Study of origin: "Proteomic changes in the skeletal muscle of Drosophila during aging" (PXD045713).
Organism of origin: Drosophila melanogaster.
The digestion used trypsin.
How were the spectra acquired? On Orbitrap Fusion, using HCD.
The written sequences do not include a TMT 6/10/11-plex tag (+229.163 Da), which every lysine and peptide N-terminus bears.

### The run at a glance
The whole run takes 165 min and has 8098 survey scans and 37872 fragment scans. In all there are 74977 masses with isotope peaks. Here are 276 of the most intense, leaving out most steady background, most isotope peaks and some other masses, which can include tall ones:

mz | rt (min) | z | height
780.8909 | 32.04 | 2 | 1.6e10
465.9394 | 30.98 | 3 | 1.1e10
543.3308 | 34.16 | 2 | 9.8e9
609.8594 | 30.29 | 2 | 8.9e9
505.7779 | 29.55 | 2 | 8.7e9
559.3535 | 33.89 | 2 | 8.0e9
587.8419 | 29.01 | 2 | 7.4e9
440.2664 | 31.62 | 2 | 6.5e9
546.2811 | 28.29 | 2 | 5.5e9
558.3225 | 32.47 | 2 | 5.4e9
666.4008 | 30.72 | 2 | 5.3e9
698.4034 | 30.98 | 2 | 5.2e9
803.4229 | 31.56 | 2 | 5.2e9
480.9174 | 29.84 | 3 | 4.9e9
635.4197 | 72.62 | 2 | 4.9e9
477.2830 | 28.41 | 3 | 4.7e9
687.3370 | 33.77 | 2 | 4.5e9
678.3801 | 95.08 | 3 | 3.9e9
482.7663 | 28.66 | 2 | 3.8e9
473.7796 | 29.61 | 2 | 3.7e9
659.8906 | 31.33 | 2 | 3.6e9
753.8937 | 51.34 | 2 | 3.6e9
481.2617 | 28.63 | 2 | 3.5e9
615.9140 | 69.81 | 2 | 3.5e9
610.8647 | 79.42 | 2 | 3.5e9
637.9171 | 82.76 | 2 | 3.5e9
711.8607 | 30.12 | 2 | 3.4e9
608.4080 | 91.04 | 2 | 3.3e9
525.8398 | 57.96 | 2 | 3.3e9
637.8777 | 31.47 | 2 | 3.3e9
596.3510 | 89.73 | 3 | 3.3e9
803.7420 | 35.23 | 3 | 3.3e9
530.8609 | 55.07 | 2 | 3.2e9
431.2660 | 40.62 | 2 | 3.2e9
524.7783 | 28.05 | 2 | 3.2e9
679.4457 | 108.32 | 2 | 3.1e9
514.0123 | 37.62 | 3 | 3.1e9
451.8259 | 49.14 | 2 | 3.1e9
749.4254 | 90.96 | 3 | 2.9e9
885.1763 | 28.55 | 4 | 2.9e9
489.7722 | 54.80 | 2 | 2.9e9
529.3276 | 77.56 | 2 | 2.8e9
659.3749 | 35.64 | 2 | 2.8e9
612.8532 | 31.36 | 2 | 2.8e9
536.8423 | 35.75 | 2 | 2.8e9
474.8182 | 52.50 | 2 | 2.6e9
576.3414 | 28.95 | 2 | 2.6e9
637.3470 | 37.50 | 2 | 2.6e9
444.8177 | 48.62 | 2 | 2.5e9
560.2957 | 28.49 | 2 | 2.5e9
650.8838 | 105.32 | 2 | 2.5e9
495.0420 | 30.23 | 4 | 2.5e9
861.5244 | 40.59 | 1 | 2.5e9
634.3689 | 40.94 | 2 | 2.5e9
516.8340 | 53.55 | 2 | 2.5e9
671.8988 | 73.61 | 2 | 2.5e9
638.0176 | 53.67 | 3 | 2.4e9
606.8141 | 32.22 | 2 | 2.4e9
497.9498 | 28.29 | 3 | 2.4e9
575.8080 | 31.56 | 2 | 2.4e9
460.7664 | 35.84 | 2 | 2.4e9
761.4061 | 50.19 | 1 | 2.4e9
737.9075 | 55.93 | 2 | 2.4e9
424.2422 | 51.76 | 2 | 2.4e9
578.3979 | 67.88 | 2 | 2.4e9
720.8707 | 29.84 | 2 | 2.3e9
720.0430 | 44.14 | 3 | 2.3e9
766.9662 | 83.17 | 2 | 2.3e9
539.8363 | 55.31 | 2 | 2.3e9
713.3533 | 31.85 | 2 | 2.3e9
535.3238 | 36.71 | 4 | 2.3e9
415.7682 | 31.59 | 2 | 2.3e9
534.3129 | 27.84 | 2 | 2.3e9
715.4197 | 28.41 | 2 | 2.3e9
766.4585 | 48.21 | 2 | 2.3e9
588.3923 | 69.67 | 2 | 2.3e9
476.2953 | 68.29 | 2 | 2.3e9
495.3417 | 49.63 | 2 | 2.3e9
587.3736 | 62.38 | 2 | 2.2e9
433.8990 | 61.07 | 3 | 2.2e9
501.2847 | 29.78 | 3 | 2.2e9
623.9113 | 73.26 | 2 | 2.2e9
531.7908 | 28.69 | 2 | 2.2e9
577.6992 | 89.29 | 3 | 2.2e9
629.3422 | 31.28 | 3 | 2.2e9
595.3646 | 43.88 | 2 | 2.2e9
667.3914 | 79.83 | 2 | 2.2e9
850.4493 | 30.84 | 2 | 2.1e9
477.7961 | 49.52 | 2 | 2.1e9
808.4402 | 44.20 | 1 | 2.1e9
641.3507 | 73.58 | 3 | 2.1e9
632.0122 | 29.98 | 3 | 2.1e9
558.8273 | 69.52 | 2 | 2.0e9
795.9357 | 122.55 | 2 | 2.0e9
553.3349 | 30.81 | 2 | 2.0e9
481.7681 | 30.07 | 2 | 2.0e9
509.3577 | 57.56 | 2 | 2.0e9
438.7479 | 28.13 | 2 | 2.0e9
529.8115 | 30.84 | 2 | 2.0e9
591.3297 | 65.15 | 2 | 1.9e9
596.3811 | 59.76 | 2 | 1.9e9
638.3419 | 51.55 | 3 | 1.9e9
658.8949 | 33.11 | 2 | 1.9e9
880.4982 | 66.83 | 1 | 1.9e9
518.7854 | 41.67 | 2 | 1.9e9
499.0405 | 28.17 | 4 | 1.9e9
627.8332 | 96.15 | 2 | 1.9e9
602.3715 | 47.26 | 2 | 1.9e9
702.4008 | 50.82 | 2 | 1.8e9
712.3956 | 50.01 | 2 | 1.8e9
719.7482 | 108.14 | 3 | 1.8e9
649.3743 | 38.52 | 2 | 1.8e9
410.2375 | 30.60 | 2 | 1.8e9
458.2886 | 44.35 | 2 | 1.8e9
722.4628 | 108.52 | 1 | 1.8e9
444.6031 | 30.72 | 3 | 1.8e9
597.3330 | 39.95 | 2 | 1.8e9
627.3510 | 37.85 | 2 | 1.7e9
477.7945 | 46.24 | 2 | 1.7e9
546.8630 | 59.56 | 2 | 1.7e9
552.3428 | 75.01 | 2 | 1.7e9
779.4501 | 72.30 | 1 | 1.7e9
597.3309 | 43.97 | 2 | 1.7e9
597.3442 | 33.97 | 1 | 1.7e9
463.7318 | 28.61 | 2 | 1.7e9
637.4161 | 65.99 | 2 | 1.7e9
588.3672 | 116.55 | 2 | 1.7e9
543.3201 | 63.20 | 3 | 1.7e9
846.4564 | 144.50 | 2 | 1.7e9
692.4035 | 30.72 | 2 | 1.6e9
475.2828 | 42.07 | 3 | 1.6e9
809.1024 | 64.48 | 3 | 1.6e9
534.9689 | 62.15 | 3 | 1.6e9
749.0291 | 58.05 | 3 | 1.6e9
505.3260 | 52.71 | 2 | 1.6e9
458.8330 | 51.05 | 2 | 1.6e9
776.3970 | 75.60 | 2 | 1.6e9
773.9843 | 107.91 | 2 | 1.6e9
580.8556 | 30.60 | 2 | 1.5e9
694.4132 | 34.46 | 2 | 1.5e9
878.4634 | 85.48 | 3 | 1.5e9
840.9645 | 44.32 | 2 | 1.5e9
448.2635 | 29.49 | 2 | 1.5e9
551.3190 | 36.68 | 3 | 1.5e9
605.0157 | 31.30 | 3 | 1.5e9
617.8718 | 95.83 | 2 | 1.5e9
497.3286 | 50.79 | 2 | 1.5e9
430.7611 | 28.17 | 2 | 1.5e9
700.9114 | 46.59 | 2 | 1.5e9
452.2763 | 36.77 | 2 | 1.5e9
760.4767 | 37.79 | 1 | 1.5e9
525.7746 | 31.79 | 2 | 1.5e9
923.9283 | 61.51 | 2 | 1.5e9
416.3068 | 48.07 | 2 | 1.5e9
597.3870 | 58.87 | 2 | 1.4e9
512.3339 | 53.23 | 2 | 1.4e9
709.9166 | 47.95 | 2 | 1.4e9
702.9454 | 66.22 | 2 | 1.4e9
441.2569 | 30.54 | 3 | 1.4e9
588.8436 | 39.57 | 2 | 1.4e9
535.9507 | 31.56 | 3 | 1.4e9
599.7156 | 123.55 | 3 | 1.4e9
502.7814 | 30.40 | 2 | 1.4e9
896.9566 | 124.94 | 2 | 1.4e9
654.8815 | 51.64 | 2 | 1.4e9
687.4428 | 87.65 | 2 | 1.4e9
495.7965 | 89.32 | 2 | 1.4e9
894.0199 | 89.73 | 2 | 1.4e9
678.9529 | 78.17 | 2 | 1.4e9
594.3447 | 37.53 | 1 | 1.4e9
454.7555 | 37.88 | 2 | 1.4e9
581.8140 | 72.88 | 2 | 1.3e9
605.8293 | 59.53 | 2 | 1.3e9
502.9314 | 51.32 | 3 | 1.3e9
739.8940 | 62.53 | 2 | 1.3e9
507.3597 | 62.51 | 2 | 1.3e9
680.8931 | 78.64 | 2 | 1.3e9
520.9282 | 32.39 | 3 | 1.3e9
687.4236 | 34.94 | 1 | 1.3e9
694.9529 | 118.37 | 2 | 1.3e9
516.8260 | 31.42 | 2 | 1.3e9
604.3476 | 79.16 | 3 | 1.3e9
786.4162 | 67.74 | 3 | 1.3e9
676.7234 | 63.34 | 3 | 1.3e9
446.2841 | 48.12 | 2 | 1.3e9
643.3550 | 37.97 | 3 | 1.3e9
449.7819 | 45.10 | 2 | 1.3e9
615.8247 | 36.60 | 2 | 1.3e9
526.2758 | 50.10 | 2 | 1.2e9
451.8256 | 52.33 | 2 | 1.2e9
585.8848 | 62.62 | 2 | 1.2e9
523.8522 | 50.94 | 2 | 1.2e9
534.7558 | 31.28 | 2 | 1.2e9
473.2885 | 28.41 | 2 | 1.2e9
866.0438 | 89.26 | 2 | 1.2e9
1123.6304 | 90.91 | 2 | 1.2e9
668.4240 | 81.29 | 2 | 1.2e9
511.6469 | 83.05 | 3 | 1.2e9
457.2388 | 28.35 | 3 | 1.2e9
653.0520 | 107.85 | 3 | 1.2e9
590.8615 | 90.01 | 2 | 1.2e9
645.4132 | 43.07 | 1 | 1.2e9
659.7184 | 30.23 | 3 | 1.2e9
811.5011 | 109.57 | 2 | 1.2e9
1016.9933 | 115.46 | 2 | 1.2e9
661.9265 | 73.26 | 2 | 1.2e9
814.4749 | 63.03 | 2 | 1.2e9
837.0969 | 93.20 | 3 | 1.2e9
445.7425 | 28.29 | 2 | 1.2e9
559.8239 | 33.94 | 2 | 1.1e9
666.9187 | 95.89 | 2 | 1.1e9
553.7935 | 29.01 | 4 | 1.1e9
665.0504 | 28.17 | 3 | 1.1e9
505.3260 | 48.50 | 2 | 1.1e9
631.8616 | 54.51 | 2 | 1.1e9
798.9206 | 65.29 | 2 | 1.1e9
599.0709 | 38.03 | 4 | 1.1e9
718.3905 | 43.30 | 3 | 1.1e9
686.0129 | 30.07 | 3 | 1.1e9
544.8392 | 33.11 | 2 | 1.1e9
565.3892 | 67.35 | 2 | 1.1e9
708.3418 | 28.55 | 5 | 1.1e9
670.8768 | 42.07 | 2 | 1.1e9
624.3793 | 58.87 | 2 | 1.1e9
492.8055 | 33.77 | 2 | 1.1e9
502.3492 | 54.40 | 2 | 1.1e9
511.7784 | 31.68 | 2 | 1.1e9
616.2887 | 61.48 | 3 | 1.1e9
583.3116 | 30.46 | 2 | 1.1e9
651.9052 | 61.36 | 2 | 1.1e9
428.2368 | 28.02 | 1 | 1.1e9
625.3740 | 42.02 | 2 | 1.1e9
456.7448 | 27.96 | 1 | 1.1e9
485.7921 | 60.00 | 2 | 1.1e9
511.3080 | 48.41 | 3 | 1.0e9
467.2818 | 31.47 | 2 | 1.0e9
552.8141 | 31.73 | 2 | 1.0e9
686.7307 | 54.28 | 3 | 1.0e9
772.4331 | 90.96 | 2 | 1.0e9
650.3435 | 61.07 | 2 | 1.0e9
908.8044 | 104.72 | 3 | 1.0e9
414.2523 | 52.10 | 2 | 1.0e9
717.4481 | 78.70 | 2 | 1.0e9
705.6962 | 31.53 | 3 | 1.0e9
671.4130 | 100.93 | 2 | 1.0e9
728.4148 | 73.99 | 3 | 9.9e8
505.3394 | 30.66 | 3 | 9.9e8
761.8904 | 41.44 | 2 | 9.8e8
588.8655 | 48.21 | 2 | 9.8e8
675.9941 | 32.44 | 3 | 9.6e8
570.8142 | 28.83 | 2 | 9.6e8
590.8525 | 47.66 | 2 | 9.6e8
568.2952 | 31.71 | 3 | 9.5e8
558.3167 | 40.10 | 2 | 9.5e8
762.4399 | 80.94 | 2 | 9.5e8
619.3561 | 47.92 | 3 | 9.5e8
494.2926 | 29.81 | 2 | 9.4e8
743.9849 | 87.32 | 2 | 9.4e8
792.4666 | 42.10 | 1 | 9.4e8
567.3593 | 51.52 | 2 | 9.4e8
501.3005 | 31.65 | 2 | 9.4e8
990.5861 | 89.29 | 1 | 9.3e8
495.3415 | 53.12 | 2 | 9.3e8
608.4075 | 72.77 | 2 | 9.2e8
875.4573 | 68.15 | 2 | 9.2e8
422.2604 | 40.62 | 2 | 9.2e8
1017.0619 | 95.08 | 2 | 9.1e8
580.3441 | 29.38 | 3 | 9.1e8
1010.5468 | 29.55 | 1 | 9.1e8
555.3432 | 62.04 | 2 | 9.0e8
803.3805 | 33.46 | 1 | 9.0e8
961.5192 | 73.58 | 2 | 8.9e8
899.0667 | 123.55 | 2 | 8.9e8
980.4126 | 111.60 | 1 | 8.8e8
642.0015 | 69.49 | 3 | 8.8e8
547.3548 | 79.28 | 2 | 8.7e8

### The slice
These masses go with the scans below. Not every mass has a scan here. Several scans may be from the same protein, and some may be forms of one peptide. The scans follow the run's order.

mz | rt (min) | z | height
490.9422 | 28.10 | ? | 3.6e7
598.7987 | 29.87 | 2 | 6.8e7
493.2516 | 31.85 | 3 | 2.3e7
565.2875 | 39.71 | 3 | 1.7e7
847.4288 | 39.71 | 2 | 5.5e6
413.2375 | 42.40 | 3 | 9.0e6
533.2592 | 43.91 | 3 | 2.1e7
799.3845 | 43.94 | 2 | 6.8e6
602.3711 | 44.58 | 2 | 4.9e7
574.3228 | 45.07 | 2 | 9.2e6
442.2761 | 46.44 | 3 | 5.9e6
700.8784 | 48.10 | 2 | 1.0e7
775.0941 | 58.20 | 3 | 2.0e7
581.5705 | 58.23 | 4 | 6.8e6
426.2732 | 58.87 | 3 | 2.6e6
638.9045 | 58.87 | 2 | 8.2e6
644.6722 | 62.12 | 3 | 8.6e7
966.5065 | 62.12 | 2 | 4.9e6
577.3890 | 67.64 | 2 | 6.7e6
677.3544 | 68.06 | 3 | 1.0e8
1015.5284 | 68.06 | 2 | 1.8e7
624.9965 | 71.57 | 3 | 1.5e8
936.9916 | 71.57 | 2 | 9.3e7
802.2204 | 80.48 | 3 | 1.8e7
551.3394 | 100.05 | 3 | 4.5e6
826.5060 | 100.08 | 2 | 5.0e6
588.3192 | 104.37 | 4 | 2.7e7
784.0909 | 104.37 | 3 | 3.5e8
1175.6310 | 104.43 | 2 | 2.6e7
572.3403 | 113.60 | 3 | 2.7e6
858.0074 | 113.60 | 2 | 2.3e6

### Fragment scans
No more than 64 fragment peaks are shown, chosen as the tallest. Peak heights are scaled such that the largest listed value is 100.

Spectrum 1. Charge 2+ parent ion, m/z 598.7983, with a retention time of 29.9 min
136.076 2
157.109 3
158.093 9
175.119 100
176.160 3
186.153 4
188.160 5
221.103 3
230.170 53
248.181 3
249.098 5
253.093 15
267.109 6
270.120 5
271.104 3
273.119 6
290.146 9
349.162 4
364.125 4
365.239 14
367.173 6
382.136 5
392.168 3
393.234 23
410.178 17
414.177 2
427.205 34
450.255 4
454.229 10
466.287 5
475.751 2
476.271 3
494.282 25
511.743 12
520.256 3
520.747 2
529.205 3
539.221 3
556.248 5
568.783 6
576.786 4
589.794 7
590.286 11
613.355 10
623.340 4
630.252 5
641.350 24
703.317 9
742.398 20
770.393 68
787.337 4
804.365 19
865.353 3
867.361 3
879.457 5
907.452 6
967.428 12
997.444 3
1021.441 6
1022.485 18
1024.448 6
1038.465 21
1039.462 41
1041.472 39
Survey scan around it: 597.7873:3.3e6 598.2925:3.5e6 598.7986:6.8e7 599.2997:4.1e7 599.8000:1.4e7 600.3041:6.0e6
Interpreted peaks: Y immonium (136.076), y1-H2O (157.109), y1-NH3 (158.093), y1 (175.119), intact tag (230.170), int. EH-H2O (249.098), int. HD (253.093), int. EH (267.109), y2-NH3 (273.119), y2 (290.146), int. EHD-H2O (364.125), a1 (365.239), int. EHD (382.136), b1 (393.234), y3-NH3 (410.178), int. FEH (414.177), y3 (427.205), b5++ (454.229), a2 (466.287), b2-H2O (476.271), b2 (494.282), b6++ (511.743), int. FEHD (529.205), y4-NH3 (539.221), y4 (556.248), parent-H2O++ (589.794), parent-NH3++ (590.286), a3 (613.355), b3-H2O (623.340), b3 (641.350), y5 (703.317), a4 (742.398), b4 (770.393), y6-NH3 (787.337), y6 (804.365), a5 (879.457), b5 (907.452), b6 (1022.485)
Match: YTFEHDR, probability 0.99

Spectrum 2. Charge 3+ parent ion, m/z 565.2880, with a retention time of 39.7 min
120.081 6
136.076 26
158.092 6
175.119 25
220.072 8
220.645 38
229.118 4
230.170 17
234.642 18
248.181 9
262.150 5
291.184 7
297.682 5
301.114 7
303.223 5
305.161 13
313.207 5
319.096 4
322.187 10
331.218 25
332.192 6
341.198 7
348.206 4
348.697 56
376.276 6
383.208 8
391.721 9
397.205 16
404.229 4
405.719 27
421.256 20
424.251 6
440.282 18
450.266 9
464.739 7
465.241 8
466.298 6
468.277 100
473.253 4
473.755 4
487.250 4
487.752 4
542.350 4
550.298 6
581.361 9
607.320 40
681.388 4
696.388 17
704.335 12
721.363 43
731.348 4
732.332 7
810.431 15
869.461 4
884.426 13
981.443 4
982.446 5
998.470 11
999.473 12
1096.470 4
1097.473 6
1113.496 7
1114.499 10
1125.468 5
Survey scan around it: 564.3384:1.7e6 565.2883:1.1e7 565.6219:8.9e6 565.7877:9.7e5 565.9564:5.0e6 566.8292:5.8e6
Interpreted peaks: F immonium (120.081), Y immonium (136.076), y1-NH3 (158.092), y1 (175.119), int. LD (229.118), intact tag (230.170), b2++ (234.642), b3++ (291.184), int. NGE (301.114), a1 (303.223), y2-NH3 (305.161), y2 (322.187), b1 (331.218), b4++ (348.697), b5-NH3++ (397.205), y3-NH3 (404.229), b5++ (405.719), y3 (421.256), a2 (440.282), b2-H2O (450.266), b2 (468.277), b6++ (487.250), b6++ 13C (487.752), y4 (550.298), b3 (581.361), y5 (607.320), b4 (696.388), y6-NH3 (704.335), y6 (721.363), b5 (810.431), y7 (884.426), y8-NH3 (981.443), y8-NH3 13C (982.446), y8 (998.470), y8 13C (999.473), y9-NH3 (1096.470), y9 (1113.496), y9 13C (1114.499)
Match: THLDNYNGEVFR, probability 0.99

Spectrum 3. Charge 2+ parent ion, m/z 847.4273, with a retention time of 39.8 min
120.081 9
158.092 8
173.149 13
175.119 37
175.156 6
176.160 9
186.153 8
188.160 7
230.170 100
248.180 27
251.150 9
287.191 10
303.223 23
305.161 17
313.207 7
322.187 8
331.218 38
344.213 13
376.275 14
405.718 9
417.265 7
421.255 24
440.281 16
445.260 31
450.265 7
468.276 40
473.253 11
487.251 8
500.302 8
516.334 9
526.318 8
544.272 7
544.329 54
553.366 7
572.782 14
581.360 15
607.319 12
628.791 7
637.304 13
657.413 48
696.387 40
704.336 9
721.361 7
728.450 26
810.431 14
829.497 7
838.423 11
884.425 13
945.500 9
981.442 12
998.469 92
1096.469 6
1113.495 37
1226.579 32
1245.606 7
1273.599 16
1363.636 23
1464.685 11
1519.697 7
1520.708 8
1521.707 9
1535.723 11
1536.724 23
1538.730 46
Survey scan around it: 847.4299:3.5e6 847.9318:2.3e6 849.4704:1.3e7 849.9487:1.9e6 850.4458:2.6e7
Same neutral mass as scan 2, at another charge and at about the same time. Shared peaks include scan 2's y1, y2, y3, y5, y6, y7, y8 and y9.
Interpreted peaks: F immonium (120.081), y1-NH3 (158.092), y1 (175.119), intact tag (230.170), int. HL (251.150), a1 (303.223), y2-NH3 (305.161), y2 (322.187), b1 (331.218), y3 (421.255), a2 (440.281), b2-H2O (450.265), b2 (468.276), b6++ (487.251), b7++ (544.272), a3 (553.366), b8++ (572.782), b3 (581.360), y5 (607.319), b9-NH3++ (628.791), b9++ (637.304), b4 (696.387), y6-NH3 (704.336), y6 (721.361), b5 (810.431), parent-H2O++ (838.423), y7 (884.425), y8-NH3 (981.442), y8 (998.469), y9-NH3 (1096.469), y9 (1113.495), y10 (1226.579), a9 (1245.606), b9 (1273.599), y11 (1363.636)
Match: THLDNYNGEVFR, probability 0.99

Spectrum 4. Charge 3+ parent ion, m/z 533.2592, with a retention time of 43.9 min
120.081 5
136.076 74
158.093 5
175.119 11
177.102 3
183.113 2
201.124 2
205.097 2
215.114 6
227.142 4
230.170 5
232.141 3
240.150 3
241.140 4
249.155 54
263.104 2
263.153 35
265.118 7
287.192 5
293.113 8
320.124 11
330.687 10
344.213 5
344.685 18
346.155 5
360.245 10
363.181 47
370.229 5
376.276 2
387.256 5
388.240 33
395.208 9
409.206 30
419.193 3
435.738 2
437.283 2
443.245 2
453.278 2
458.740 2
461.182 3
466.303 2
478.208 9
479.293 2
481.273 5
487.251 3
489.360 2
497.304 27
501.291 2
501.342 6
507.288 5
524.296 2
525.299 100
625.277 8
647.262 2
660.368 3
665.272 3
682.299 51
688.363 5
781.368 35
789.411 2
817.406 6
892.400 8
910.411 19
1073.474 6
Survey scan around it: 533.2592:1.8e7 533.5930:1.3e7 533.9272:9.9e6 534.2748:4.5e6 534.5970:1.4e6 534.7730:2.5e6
Interpreted peaks: F immonium (120.081), Y immonium (136.076), y1-NH3 (158.093), y1 (175.119), int. GF-CO (177.102), int. GF (205.097), y2-NH3 (215.114), intact tag (230.170), y2 (232.141), int. FD (263.104), b3++ (263.153), int. YE-CO (265.118), b1 (287.192), int. YE (293.113), int. GFD (320.124), b4++ (344.685), y3-NH3 (346.155), a2 (360.245), y3 (363.181), b2-H2O (370.229), b2 (388.240), b5++ (409.206), int. VGFD (419.193), b6++ (458.740), y4-NH3 (461.182), y4 (478.208), b7++ (487.251), a3 (497.304), b3-H2O (507.288), b3 (525.299), y5 (625.277), a4 (660.368), y6-NH3 (665.272), y6 (682.299), b4 (688.363), y7 (781.368), a5 (789.411), b5 (817.406), y8-H2O (892.400), y8 (910.411), y9 (1073.474)
Match: GTHYEVGFDMGR, probability 0.99

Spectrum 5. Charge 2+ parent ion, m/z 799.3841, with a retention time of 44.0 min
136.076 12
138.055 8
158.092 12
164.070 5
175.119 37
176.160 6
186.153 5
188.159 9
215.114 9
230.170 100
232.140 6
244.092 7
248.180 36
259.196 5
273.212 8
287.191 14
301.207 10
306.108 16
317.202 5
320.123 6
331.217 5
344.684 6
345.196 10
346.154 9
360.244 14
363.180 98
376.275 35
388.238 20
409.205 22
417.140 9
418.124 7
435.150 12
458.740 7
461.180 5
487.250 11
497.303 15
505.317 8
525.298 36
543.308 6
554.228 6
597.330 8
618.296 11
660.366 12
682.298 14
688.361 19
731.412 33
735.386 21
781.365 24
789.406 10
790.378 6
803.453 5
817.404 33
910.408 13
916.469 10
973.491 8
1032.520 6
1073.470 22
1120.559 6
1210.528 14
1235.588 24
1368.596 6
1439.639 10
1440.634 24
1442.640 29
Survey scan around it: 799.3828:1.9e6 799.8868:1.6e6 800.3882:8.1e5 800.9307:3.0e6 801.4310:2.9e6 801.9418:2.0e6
Same neutral mass as scan 4, in a different charge state and at about the same time. Recurring here: that scan's b7++, y1, y2, y3, y6, y7, y8 and y9.
Interpreted peaks: Y immonium (136.076), y1-NH3 (158.092), y1 (175.119), y2-NH3 (215.114), intact tag (230.170), y2 (232.140), a1 (259.196), b1 (287.191), int. GFD (320.123), y3-NH3 (346.154), a2 (360.244), y3 (363.180), b2 (388.238), b6++ (458.740), y4-NH3 (461.180), b7++ (487.250), a3 (497.303), b3 (525.298), b9++ (618.296), a4 (660.366), y6 (682.298), b4 (688.361), y7 (781.365), a5 (789.406), parent-H2O++ (790.378), b5 (817.404), y8 (910.408), b6 (916.469), b7 (973.491), y9 (1073.470), b8 (1120.559), y10 (1210.528), b9 (1235.588)
Match: GTHYEVGFDMGR, probability 0.99

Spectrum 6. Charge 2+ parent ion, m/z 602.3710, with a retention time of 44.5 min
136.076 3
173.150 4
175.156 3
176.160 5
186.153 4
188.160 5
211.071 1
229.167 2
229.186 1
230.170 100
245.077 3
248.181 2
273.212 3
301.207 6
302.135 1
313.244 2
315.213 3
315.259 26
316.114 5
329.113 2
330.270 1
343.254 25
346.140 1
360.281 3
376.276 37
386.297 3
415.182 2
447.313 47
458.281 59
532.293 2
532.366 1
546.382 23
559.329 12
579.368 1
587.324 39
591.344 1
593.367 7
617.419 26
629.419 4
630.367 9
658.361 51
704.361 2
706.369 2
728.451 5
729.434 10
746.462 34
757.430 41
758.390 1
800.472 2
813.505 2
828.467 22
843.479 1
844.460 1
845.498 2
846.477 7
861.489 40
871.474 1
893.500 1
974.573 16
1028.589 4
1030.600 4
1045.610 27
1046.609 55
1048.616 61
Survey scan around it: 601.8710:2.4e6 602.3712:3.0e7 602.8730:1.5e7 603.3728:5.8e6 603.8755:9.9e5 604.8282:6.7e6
Interpreted peaks: intact tag (230.170), int. DE (245.077), a1 (315.259), int. DEA (316.114), b1 (343.254), y1 (376.276), int. DEAV (415.182), y2 (447.313), b2 (458.281), y3 (546.382), a3 (559.329), b3 (587.324), parent-H2O++ (593.367), y4 (617.419), a4 (630.367), b4 (658.361), y5-H2O (728.451), y5-NH3 (729.434), y5 (746.462), b5 (757.430), a6 (800.472), b6 (828.467), y6-H2O (843.479), y6-NH3 (844.460), y6 (861.489)
Match: IDEAVAK, probability 0.99

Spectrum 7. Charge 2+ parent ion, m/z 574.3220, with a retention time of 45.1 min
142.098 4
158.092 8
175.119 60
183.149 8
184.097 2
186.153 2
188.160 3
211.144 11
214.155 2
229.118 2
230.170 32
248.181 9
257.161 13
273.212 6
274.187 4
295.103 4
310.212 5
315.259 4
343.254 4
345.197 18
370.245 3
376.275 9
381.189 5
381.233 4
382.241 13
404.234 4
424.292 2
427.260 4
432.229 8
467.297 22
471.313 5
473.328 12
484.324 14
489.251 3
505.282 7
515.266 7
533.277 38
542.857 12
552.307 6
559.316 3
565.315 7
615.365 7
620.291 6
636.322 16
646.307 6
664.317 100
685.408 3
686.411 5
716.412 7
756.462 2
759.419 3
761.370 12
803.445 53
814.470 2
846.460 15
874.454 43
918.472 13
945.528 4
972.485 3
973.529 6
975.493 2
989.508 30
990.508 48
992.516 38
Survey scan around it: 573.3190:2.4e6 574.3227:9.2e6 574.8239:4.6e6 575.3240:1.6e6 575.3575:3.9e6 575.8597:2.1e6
Interpreted peaks: y1-NH3 (158.092), y1 (175.119), int. PL-CO (183.149), int. PL (211.144), intact tag (230.170), y2-NH3 (257.161), y2 (274.187), int. PLV (310.212), b1 (345.197), y3-NH3 (370.245), a2 (404.234), b2 (432.229), y4-NH3 (467.297), y4 (484.324), a3 (505.282), b3-H2O (515.266), b3 (533.277), parent-H2O++ (565.315), y5 (615.365), a4 (636.322), b4-H2O (646.307), b4 (664.317), y6 (716.412), b5 (761.370), y7 (803.445), a6 (846.460), b6 (874.454), a7 (945.528), b7 (973.529)
Match: DSTMPLVR, probability 0.99

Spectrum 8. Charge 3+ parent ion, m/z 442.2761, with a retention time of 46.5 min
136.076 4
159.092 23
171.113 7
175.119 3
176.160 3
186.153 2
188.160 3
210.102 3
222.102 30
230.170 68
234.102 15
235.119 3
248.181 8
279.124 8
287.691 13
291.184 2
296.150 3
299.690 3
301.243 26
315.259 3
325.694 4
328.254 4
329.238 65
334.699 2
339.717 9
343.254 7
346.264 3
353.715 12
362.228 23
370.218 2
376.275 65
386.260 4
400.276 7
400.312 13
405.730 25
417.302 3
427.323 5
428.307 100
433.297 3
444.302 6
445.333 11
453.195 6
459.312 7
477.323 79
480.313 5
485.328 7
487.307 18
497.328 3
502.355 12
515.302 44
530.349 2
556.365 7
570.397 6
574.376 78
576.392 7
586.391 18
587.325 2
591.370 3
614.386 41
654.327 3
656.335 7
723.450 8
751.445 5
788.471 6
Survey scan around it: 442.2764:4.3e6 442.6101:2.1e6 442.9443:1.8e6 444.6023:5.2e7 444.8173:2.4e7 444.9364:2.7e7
Interpreted peaks: W immonium (159.092), intact tag (230.170), int. HP (235.119), y3++ (287.691), a1 (301.243), b1 (329.238), y1 (376.275), a2 (400.312), b2 (428.307), y2-H2O (459.312), y2 (477.323), y3-H2O (556.365), y3 (574.376), a3 (586.391), b3 (614.386), a4 (723.450), b4 (751.445)
Match: VVWHPTK, probability 0.99

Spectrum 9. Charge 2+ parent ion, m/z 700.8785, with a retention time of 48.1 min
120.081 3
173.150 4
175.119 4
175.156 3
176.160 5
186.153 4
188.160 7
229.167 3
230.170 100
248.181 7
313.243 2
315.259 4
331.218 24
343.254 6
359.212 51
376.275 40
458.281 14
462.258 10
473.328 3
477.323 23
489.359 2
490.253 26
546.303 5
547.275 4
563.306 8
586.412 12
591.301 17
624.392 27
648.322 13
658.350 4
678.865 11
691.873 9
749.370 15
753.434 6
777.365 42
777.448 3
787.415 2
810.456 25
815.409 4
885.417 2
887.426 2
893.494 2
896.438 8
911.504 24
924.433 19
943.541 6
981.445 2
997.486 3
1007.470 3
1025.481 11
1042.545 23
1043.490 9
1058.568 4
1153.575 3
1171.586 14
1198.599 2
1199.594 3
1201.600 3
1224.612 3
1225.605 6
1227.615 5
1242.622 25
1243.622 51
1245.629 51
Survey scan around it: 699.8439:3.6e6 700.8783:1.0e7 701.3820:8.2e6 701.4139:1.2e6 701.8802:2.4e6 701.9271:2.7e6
Interpreted peaks: F immonium (120.081), intact tag (230.170), a1 (331.218), b1 (359.212), y1 (376.275), a2 (462.258), y2 (477.323), b2 (490.253), a3 (563.306), b3 (591.301), y3 (624.392), b4 (648.322), parent-H2O++ (691.873), a5 (749.370), y4 (753.434), b5 (777.365), y5 (810.456), y6-H2O (893.494), a6 (896.438), y6 (911.504), b6 (924.433), a7 (997.486), b7-H2O (1007.470), b7 (1025.481), y7 (1042.545)
Match: EMTGEFTK, probability 0.99
Likely interfering peptide: LDNNEPLK, 2+, precursor 700.91. Ions: b2 (458.281), y2 (489.359), y3 (586.412), b5 (815.409), y6 (943.541), y7 (1058.568)

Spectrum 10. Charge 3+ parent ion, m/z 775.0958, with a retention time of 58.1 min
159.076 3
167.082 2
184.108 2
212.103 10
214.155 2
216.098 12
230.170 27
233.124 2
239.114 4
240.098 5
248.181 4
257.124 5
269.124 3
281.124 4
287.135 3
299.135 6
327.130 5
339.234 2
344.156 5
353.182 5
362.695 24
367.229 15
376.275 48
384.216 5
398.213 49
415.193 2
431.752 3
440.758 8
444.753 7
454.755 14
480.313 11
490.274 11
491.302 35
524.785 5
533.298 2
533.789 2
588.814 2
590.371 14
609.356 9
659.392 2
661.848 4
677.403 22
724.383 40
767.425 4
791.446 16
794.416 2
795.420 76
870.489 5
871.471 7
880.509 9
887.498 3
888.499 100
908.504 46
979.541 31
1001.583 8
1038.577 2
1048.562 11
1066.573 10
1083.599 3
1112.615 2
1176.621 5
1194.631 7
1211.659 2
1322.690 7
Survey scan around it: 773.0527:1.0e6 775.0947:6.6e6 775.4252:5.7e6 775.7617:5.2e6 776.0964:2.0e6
Interpreted peaks: int. AS (159.076), int. PN-CO (184.108), int. PN (212.103), int. SQ (216.098), intact tag (230.170), int. QQ (257.124), int. ASQ-H2O (269.124), int. PNS-H2O (281.124), int. ASQ (287.135), int. PNS (299.135), a1 (339.234), int. SQQ (344.156), b4++ (362.695), b1 (367.229), y1 (376.275), b5++ (398.213), int. ASQQ (415.193), y6++ (444.753), b6++ (454.755), b2 (480.313), b7++ (490.274), y2 (491.302), b8-H2O++ (524.785), b8++ (533.789), b9-H2O++ (588.814), y3 (590.371), b3 (609.356), y4-H2O (659.392), b10++ (661.848), y4 (677.403), b4 (724.383), a5 (767.425), y5 (791.446), b5 (795.420), y6-H2O (870.489), y6-NH3 (871.471), a6 (880.509), y6 (888.499), b6 (908.504), b7 (979.541), y7 (1001.583), a8 (1038.577), b8-H2O (1048.562), b8 (1066.573), y8-NH3 (1112.615), b9-H2O (1176.621), b9 (1194.631), b10 (1322.690)
Match: HIEDAIASQQLPNSVDK, probability 0.99

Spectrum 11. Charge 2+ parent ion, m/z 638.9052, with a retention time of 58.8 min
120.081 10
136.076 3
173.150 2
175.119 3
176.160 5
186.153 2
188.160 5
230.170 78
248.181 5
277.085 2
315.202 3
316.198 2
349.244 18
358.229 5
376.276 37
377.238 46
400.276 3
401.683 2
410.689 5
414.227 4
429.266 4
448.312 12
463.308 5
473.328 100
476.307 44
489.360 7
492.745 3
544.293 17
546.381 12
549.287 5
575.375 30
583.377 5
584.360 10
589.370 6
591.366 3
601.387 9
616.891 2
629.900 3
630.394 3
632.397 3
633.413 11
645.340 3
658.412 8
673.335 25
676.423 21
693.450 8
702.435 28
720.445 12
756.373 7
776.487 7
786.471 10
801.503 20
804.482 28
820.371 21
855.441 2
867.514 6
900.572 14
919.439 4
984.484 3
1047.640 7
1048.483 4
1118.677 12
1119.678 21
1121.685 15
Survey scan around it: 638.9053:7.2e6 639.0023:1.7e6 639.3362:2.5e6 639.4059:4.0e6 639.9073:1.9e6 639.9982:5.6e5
Interpreted peaks: F immonium (120.081), intact tag (230.170), a1 (349.244), y1 (376.276), b1 (377.238), a2 (448.312), y2 (473.328), b2 (476.307), b3 (575.375), y3-H2O (583.377), y3-NH3 (584.360), y3 (601.387), parent-H2O++ (629.900), parent-NH3++ (630.394), b4-H2O (658.412), b4 (676.423), y4 (702.435), a5 (776.487), b5-H2O (786.471), y5 (801.503), b5 (804.482), y6 (900.572)
Match: FVVTQPK, probability 0.99

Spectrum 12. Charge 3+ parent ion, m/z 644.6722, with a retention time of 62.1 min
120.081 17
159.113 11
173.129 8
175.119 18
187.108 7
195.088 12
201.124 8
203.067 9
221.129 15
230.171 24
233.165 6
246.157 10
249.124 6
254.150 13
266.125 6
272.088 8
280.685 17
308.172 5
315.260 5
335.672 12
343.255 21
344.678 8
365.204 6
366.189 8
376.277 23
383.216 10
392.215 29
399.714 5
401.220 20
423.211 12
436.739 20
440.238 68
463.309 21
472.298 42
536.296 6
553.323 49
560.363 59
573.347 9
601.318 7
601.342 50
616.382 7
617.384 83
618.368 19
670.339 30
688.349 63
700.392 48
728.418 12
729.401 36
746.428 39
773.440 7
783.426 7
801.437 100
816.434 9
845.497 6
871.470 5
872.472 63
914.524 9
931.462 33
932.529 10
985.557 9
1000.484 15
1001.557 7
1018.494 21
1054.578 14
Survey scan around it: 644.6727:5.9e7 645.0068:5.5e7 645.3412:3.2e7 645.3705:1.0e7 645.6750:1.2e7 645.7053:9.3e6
Interpreted peaks: F immonium (120.081), int. SL-CO (173.129), y1 (175.119), int. GH (195.088), int. SL (201.124), int. SD (203.067), int. TF-CO (221.129), intact tag (230.171), y2 (246.157), int. TF (249.124), int. GHA (266.125), int. IGH (308.172), a1 (315.260), b1 (343.255), y3-H2O (365.204), y3-NH3 (366.189), y3 (383.216), y7-H2O++ (392.215), y7++ (401.220), y4-NH3 (423.211), y4 (440.238), b2 (472.298), y5-NH3 (536.296), y5 (553.323), a3 (573.347), b3 (601.342), y6 (700.392), b4 (729.401), y7-H2O (783.426), y7 (801.437), b5 (816.434), y8 (914.524), b6 (931.462), b7-H2O (1000.484), y9 (1001.557), b7 (1018.494)
Match: LEEQSDSLTFIGHAR, probability 0.99

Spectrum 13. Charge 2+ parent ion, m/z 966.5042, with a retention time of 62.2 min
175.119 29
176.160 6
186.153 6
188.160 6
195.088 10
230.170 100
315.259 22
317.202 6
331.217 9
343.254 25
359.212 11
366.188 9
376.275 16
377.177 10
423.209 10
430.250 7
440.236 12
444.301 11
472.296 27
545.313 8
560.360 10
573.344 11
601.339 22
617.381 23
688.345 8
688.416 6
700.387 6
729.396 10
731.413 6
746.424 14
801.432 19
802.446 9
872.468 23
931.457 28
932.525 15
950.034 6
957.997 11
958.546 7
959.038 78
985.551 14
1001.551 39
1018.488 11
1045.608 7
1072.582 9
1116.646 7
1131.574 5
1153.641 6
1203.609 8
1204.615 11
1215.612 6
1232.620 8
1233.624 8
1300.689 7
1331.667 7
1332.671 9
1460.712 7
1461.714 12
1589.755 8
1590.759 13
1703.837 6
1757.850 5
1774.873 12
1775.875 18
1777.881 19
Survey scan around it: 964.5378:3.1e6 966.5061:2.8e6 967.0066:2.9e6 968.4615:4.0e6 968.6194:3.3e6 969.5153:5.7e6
Same neutral mass as scan 12, at another charge and at about the same time. The peaks in common include that scan's b4, b6, b7, y1, y4, y6, y7 and y9.
Interpreted peaks: y1 (175.119), intact tag (230.170), a1 (315.259), b1 (343.254), y3-NH3 (366.188), y4-NH3 (423.209), y4 (440.236), a2 (444.301), b2 (472.296), a3 (573.344), b3 (601.339), y6 (700.387), b4 (729.396), y7 (801.432), b6 (931.457), parent-NH3++ (957.997), y9 (1001.551), b7 (1018.488), b8 (1131.574), y11 (1203.609), y11 13C (1204.615), b9 (1232.620), b9 13C (1233.624), y12 (1331.667), y12 13C (1332.671), y13 (1460.712), y13 13C (1461.714), y14 (1589.755), y14 13C (1590.759)
Match: LEEQSDSLTFIGHAR, probability 0.99

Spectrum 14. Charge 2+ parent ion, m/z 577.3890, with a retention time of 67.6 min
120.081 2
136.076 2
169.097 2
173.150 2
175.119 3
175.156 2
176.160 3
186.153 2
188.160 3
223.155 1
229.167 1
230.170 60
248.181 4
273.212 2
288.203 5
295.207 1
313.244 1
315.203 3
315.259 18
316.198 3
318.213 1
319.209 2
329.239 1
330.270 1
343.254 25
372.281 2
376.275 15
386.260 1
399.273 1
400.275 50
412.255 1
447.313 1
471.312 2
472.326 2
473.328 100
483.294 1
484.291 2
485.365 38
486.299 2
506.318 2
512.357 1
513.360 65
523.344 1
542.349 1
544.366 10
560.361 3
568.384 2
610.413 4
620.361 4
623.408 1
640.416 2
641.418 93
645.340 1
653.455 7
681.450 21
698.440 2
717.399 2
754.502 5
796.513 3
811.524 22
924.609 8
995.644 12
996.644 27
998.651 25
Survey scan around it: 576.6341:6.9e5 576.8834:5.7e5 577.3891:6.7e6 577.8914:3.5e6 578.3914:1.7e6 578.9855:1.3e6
Interpreted peaks: int. PA (169.097), intact tag (230.170), a1 (315.259), b1 (343.254), a2 (372.281), y1 (376.275), b2 (400.275), y2 (473.328), a3 (485.365), b3 (513.360), y3 (544.366), parent-H2O++ (568.384), b4 (610.413), y4-H2O (623.408), y4 (641.418), a5 (653.455), b5 (681.450), y5 (754.502), y6 (811.524)
Match: LGLPAPK, probability 0.99

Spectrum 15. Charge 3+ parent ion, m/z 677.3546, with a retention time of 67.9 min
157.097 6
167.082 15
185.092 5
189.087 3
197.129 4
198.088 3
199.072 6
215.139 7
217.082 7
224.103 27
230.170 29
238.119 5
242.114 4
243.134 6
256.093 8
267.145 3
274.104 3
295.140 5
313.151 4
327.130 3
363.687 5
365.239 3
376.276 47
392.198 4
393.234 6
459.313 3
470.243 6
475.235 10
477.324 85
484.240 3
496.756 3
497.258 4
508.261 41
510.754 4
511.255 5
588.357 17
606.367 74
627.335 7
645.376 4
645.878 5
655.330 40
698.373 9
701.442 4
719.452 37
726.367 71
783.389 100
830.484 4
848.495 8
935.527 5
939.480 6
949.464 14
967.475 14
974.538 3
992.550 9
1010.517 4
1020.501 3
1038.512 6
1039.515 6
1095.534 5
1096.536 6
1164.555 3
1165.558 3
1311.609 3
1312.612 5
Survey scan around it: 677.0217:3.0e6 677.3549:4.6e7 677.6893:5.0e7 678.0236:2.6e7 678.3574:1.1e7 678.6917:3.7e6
Interpreted peaks: int. PS-CO (157.097), int. PS-H2O (167.082), int. PS (185.092), int. SE-CO (189.087), int. SE-H2O (199.072), int. EL-CO (215.139), int. SE (217.082), int. GPS-H2O (224.103), intact tag (230.170), int. GPS (242.114), int. EL (243.134), int. GSE-H2O (256.093), int. GSE (274.104), int. AGPS (313.151), a1 (365.239), y1 (376.276), b1 (393.234), y2-H2O (459.313), y2 (477.324), b2 (508.261), y3-H2O (588.357), y3 (606.367), a3 (627.335), b3 (655.330), a4 (698.373), y4-H2O (701.442), y4 (719.452), b4 (726.367), b5 (783.389), y5-H2O (830.484), y5 (848.495), y6 (935.527), a7 (939.480), b7-H2O (949.464), b7 (967.475), y7-H2O (974.538), y7 (992.550), a8 (1010.517), b8-H2O (1020.501), b8 (1038.512), b8 13C (1039.515), b9 (1095.534), b9 13C (1096.536), b10-H2O (1164.555), b10-H2O 13C (1165.558), b11 (1311.609), b11 13C (1312.612)
Match: YDFAGPSAGSELETK, probability 0.99

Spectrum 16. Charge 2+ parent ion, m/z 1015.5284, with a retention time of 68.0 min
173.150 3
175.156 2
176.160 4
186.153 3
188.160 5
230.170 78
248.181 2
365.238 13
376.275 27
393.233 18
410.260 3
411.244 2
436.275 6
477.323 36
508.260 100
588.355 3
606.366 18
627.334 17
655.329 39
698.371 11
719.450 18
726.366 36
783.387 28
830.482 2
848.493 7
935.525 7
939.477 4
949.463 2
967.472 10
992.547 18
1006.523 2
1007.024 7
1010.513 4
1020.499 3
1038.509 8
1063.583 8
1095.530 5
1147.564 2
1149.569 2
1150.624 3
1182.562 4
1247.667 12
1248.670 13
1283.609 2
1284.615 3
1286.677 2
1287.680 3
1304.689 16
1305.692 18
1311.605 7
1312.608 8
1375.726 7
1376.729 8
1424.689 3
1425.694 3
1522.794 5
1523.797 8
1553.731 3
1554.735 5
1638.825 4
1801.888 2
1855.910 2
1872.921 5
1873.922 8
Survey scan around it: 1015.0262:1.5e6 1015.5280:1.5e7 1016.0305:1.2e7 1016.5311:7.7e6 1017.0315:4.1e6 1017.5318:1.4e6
Same neutral mass as scan 15, at another charge and at about the same time. The peaks in common include scan 15's b11, y1, y2, y3, y4, y5, y6 and y7.
Interpreted peaks: intact tag (230.170), a1 (365.238), y1 (376.275), b1 (393.233), y2 (477.323), b2 (508.260), y3-H2O (588.355), y3 (606.366), a3 (627.334), b3 (655.329), a4 (698.371), y4 (719.450), b4 (726.366), b5 (783.387), y5-H2O (830.482), y5 (848.493), y6 (935.525), a7 (939.477), b7-H2O (949.463), b7 (967.472), y7 (992.547), parent-H2O++ (1006.523), parent-NH3++ (1007.024), a8 (1010.513), b8-H2O (1020.499), b8 (1038.509), y8 (1063.583), b9 (1095.530), y9 (1150.624), b10 (1182.562), y10 (1247.667), y10 13C (1248.670), a11 (1283.609), a11 13C (1284.615), y11-H2O (1286.677), y11-H2O 13C (1287.680), y11 (1304.689), y11 13C (1305.692), b11 (1311.605), b11 13C (1312.608), y12 (1375.726), y12 13C (1376.729), b12 (1424.689), b12 13C (1425.694), y13 (1522.794), y13 13C (1523.797), b13 (1553.731), b13 13C (1554.735)
Match: YDFAGPSAGSELETK, probability 0.99

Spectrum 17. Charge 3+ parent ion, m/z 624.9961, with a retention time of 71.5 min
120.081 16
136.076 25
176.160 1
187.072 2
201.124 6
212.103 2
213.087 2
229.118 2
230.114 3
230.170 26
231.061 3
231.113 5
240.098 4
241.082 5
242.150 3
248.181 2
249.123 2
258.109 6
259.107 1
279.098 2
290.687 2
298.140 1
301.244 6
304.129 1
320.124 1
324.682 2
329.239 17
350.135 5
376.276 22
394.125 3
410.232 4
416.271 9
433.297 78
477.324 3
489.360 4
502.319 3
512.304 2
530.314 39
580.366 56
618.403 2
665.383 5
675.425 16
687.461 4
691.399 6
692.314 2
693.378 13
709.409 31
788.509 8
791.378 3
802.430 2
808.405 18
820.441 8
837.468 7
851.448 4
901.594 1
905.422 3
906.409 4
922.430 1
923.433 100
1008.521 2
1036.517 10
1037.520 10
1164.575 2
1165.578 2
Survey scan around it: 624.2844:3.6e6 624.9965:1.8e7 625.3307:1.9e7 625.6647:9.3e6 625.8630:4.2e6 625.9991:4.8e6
Interpreted peaks: F immonium (120.081), Y immonium (136.076), int. DL-CO (201.124), int. DL (229.118), int. QE-CO (230.114), intact tag (230.170), int. DD (231.061), int. QE-H2O (240.098), int. LQ (242.150), int. QE (258.109), int. YD (279.098), y3++ (290.687), a1 (301.244), b1 (329.239), y1 (376.276), int. YDD (394.125), y5-H2O++ (410.232), b2 (416.271), y2 (433.297), a3 (502.319), b3-H2O (512.304), b3 (530.314), y3 (580.366), a4 (665.383), y4-H2O (691.399), b4 (693.378), y4 (709.409), b5-NH3 (791.378), b5 (808.405), y5-NH3 (820.441), y5 (837.468), b6-H2O (905.422), b6-NH3 (906.409), b6 (923.433), a7 (1008.521), b7 (1036.517), b7 13C (1037.520), b8 (1164.575), b8 13C (1165.578)
Match: VSNYDDLQEFGK, probability 0.99

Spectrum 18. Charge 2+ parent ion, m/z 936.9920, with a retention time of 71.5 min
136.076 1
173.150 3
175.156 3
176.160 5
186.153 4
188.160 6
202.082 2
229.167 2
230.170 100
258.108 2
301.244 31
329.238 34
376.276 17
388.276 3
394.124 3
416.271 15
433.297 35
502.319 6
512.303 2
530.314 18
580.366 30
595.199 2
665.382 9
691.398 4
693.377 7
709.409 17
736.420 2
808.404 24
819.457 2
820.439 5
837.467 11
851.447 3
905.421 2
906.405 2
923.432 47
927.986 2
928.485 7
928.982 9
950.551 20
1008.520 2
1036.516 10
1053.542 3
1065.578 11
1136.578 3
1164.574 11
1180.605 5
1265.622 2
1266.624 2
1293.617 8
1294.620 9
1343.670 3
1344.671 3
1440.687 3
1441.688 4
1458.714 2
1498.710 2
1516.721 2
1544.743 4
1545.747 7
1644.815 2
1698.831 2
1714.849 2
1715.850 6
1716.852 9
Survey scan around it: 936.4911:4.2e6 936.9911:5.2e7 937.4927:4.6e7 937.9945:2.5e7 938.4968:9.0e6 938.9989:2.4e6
The same neutral mass as scan 17, at another charge and at about the same time. Recurring here: scan 17's b6, b7, b8, y1, y2, y3, y4 and y5.
Interpreted peaks: Y immonium (136.076), int. SN (202.082), intact tag (230.170), int. QE (258.108), a1 (301.244), b1 (329.238), y1 (376.276), a2 (388.276), int. YDD (394.124), b2 (416.271), y2 (433.297), a3 (502.319), b3-H2O (512.303), b3 (530.314), y3 (580.366), a4 (665.382), y4-H2O (691.398), b4 (693.377), y4 (709.409), b5 (808.404), y5-H2O (819.457), y5-NH3 (820.439), y5 (837.467), b6-H2O (905.421), b6-NH3 (906.405), b6 (923.432), parent-H2O++ (927.986), parent-NH3++ (928.485), parent-NH3++ 13C (928.982), y6 (950.551), a7 (1008.520), b7 (1036.516), y7 (1065.578), a8 (1136.578), b8 (1164.574), y8 (1180.605), a9 (1265.622), a9 13C (1266.624), b9 (1293.617), b9 13C (1294.620), y9 (1343.670), y9 13C (1344.671), b10 (1440.687), b10 13C (1441.688), y11 (1544.743), y11 13C (1545.747)
Match: VSNYDDLQEFGK, probability 0.99

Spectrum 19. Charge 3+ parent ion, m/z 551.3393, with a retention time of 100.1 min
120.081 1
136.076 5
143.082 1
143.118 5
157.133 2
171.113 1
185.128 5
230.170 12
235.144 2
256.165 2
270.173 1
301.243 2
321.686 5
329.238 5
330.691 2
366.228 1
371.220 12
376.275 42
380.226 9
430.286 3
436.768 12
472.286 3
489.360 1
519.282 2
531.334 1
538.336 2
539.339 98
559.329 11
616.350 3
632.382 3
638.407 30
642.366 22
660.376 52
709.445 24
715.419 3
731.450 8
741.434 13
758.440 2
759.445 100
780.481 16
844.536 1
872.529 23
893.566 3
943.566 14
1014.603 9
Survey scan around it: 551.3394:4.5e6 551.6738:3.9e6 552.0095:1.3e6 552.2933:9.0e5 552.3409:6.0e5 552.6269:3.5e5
Interpreted peaks: Y immonium (136.076), int. AA (143.082), int. AV-CO (143.118), int. LA-CO (157.133), int. AV (171.113), int. LA (185.128), intact tag (230.170), int. LAA (256.165), y2++ (270.173), a1 (301.243), b1 (329.238), y1 (376.275), b2 (430.286), a3 (531.334), y8-H2O++ (538.336), y2 (539.339), b3 (559.329), a4 (632.382), y3 (638.407), b4-H2O (642.366), b4 (660.376), y4 (709.445), a5 (731.450), b5-H2O (741.434), b5 (759.445), y5 (780.481), a6 (844.536), b6 (872.529), y6 (893.566), b7 (943.566), b8 (1014.603)
Match: VTETVLAAVYK, probability 0.99

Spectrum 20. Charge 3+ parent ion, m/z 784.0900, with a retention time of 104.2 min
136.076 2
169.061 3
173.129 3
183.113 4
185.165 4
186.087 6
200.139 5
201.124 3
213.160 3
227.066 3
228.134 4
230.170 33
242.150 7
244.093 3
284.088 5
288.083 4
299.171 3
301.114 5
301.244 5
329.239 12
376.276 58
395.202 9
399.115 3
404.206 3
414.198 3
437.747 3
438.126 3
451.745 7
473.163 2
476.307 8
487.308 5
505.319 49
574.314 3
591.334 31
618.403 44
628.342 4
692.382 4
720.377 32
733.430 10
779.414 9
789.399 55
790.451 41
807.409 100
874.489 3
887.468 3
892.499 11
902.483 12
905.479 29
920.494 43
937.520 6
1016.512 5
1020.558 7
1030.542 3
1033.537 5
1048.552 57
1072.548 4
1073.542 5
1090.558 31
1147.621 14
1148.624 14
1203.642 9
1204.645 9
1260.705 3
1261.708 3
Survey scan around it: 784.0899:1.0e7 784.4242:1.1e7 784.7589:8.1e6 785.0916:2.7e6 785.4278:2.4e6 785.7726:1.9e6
Interpreted peaks: int. SI-CO (173.129), int. SI-H2O (183.113), int. VL-CO (185.165), int. GQ (186.087), int. QV-CO (200.139), int. SI (201.124), int. VL (213.160), int. QV (228.134), intact tag (230.170), int. IQ (242.150), int. QD (244.093), int. DGD (288.083), int. LGQ (299.171), int. GQD (301.114), a1 (301.244), b1 (329.239), y1 (376.276), int. LGQD (414.198), b2 (476.307), y2-H2O (487.308), y2 (505.319), b3 (591.334), y3 (618.403), a4 (692.382), b4 (720.377), y4 (733.430), a5 (779.414), b5-H2O (789.399), y5 (790.451), b5 (807.409), y6-H2O (887.468), a6 (892.499), b6-H2O (902.483), y6 (905.479), b6 (920.494), y7-NH3 (1016.512), a7 (1020.558), b7-H2O (1030.542), y7 (1033.537), b7 (1048.552), y8-H2O (1072.548), y8-NH3 (1073.542), y8 (1090.558), b8 (1147.621), b8 13C (1148.624), y9 (1203.642), y9 13C (1204.645), b9 (1260.705), b9 13C (1261.708)
Match: VFDESIQVLGQDGDLEK, probability 0.99

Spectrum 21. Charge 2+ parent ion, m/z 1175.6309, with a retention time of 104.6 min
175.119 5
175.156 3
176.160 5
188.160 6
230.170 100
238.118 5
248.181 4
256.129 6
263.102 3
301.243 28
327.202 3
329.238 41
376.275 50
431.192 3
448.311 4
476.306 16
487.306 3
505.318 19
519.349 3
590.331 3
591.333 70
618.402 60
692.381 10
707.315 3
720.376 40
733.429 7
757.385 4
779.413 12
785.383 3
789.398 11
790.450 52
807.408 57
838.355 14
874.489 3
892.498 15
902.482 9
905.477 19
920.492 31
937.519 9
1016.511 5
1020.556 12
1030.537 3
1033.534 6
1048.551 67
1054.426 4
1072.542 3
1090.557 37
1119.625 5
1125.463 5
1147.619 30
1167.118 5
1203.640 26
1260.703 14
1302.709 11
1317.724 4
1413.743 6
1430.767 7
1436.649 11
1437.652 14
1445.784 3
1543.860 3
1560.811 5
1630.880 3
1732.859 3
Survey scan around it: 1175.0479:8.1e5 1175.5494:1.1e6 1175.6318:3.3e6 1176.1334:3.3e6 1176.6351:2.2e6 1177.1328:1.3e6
The same neutral mass as scan 20, at another charge and at about the same time. The peaks in common include that scan's y2, y3, y4, y5, y6, y7, y8 and y9.
Interpreted peaks: intact tag (230.170), int. FD (263.102), a1 (301.243), b1 (329.238), y1 (376.275), a2 (448.311), b2 (476.306), y2-H2O (487.306), y2 (505.318), b3 (591.333), y3 (618.402), a4 (692.381), b4 (720.376), y4 (733.429), a5 (779.413), b5-H2O (789.398), y5 (790.450), b5 (807.408), a6 (892.498), b6-H2O (902.482), y6 (905.477), b6 (920.492), y7-NH3 (1016.511), a7 (1020.556), b7-H2O (1030.537), y7 (1033.534), b7 (1048.551), y8-H2O (1072.542), y8 (1090.557), a8 (1119.625), b8 (1147.619), parent-NH3++ (1167.118), y9 (1203.640), b9 (1260.703), y10 (1302.709), b10 (1317.724), y11-NH3 (1413.743), y11 (1430.767), b11 (1445.784), y12 (1543.860), b12 (1560.811), y13 (1630.880), b14 (1732.859)
Match: VFDESIQVLGQDGDLEK, probability 0.99

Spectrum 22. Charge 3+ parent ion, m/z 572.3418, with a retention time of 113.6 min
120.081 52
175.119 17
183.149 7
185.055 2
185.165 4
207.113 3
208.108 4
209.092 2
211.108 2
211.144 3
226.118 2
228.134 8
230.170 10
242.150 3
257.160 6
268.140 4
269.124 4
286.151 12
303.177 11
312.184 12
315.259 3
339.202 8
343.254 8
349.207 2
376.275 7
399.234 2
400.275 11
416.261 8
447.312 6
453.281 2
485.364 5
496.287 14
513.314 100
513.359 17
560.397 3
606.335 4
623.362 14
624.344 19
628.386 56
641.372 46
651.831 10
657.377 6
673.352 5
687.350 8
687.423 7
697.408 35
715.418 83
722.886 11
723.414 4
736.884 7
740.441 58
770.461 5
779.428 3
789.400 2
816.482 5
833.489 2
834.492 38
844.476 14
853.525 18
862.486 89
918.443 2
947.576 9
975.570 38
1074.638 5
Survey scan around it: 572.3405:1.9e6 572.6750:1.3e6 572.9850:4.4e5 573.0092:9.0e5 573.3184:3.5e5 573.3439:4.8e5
Interpreted peaks: F immonium (120.081), y1 (175.119), int. PI-CO (183.149), int. PI (211.144), int. QP (226.118), int. VQ (228.134), intact tag (230.170), int. IQ (242.150), y4++ (257.160), y2-NH3 (286.151), y2 (303.177), a1 (315.259), int. QPI (339.202), b1 (343.254), y3-NH3 (399.234), b2 (400.275), y3 (416.261), a3 (485.364), y4-NH3 (496.287), y4 (513.314), b3 (513.359), y5-NH3 (624.344), b4 (628.386), y5 (641.372), a5 (687.423), b5-H2O (697.408), b5 (715.418), y6-NH3 (723.414), y6 (740.441), a6 (834.492), b6-H2O (844.476), y7 (853.525), b6 (862.486), a7 (947.576), b7 (975.570), b8 (1074.638)
Match: LGIDSFLVQPIQR, probability 0.99

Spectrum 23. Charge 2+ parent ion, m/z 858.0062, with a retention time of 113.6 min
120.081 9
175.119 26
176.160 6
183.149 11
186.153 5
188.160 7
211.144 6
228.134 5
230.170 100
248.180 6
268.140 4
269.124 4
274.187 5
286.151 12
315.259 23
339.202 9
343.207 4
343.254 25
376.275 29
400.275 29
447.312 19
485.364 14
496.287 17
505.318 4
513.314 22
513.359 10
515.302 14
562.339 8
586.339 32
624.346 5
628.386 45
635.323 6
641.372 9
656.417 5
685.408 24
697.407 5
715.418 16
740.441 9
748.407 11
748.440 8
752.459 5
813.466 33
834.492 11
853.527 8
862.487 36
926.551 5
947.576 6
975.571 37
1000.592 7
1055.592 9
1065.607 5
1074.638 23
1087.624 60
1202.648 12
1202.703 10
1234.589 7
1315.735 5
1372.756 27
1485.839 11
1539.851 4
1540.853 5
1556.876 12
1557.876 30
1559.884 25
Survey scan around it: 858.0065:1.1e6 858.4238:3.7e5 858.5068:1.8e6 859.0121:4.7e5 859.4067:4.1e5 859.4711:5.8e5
Same neutral mass as scan 22, at another charge and at about the same time. Recurring here: scan 22's b6, b7, b8, y1, y4, y5, y6 and y7.
Interpreted peaks: F immonium (120.081), y1 (175.119), int. PI-CO (183.149), int. PI (211.144), int. VQ (228.134), intact tag (230.170), y2-NH3 (286.151), a1 (315.259), int. QPI (339.202), b1 (343.254), b2 (400.275), a3 (485.364), y4-NH3 (496.287), y4 (513.314), b3 (513.359), y5-NH3 (624.346), b4 (628.386), y5 (641.372), b5-H2O (697.407), b5 (715.418), y6 (740.441), a6 (834.492), y7 (853.527), b6 (862.487), a7 (947.576), b7 (975.571), y8 (1000.592), b8 (1074.638), y9 (1087.624), y10 (1202.648), b9 (1202.703), y11 (1315.735), y12 (1372.756)
Match: LGIDSFLVQPIQR, probability 0.99

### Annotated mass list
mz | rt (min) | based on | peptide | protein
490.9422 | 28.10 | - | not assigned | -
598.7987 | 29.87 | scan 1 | YTFEHDR | Zinc carboxypeptidase A 1 (Q86P95)
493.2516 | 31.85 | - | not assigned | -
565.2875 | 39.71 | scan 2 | THLDNYNGEVFR | mRpL37
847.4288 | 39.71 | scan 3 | THLDNYNGEVFR | mRpL37
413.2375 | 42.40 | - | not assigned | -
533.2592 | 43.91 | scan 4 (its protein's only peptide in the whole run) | GTHYEVGFDMGR | t (rests on one peptide)
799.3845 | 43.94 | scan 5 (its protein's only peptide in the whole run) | GTHYEVGFDMGR | t (rests on one peptide)
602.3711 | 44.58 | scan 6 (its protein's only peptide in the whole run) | IDEAVAK | isopentenyl-diphosphate Delta-isomerase (B5RIJ6) (rests on one peptide)
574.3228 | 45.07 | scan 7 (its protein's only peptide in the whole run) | DSTMPLVR | RE59932p (Q9W366) (rests on one peptide)
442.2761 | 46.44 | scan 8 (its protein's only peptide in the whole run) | VVWHPTK | Ciao1 (rests on one peptide)
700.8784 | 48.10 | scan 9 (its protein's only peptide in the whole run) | EMTGEFTK | Cbp80 (rests on one peptide)
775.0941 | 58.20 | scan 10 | HIEDAIASQQLPNSVDK | mRpL37
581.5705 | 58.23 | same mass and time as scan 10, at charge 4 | HIEDAIASQQLPNSVDK | mRpL37
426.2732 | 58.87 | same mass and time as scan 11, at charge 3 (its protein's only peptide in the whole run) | FVVTQPK | tst (rests on one peptide)
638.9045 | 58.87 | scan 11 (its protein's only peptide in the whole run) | FVVTQPK | tst (rests on one peptide)
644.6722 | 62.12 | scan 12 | LEEQSDSLTFIGHAR | Zinc carboxypeptidase A 1 (Q86P95)
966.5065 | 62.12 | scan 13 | LEEQSDSLTFIGHAR | Zinc carboxypeptidase A 1 (Q86P95)
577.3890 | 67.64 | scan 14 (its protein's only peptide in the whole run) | LGLPAPK | Ent2 (rests on one peptide)
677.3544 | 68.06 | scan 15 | YDFAGPSAGSELETK | Zinc carboxypeptidase A 1 (Q86P95)
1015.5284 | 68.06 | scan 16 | YDFAGPSAGSELETK | Zinc carboxypeptidase A 1 (Q86P95)
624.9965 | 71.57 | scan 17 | VSNYDDLQEFGK | Zinc carboxypeptidase A 1 (Q86P95)
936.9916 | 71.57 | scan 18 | VSNYDDLQEFGK | Zinc carboxypeptidase A 1 (Q86P95)
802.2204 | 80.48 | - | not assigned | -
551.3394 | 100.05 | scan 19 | VTETVLAAVYK | Ald1
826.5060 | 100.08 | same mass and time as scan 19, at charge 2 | VTETVLAAVYK | Ald1
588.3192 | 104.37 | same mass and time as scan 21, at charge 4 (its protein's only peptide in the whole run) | VFDESIQVLGQDGDLEK | glob1 (rests on one peptide)
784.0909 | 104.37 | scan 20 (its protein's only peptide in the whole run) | VFDESIQVLGQDGDLEK | glob1 (rests on one peptide)
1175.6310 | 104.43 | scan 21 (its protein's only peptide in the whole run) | VFDESIQVLGQDGDLEK | glob1 (rests on one peptide)
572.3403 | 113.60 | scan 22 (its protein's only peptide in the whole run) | LGIDSFLVQPIQR | Uncharacterized protein, isoform A (A1ZAQ4) (rests on one peptide)
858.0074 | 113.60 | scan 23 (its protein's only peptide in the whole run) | LGIDSFLVQPIQR | Uncharacterized protein, isoform A (A1ZAQ4) (rests on one peptide)

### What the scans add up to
- Scans 1, 12, 13, 15, 16, 17 and 18: 4 peptides of Zinc carboxypeptidase A 1 (CG2915, Q86P95). These scans cover residues 77-91, 256-262, 299-313 and 352-363 of its 453 residues.
- Scans 2, 3 and 10: 2 peptides of Large ribosomal subunit protein mL37 (mRpL37, Q9VGW9). These scans cover residues 115-131 and 388-399 of its 408 residues.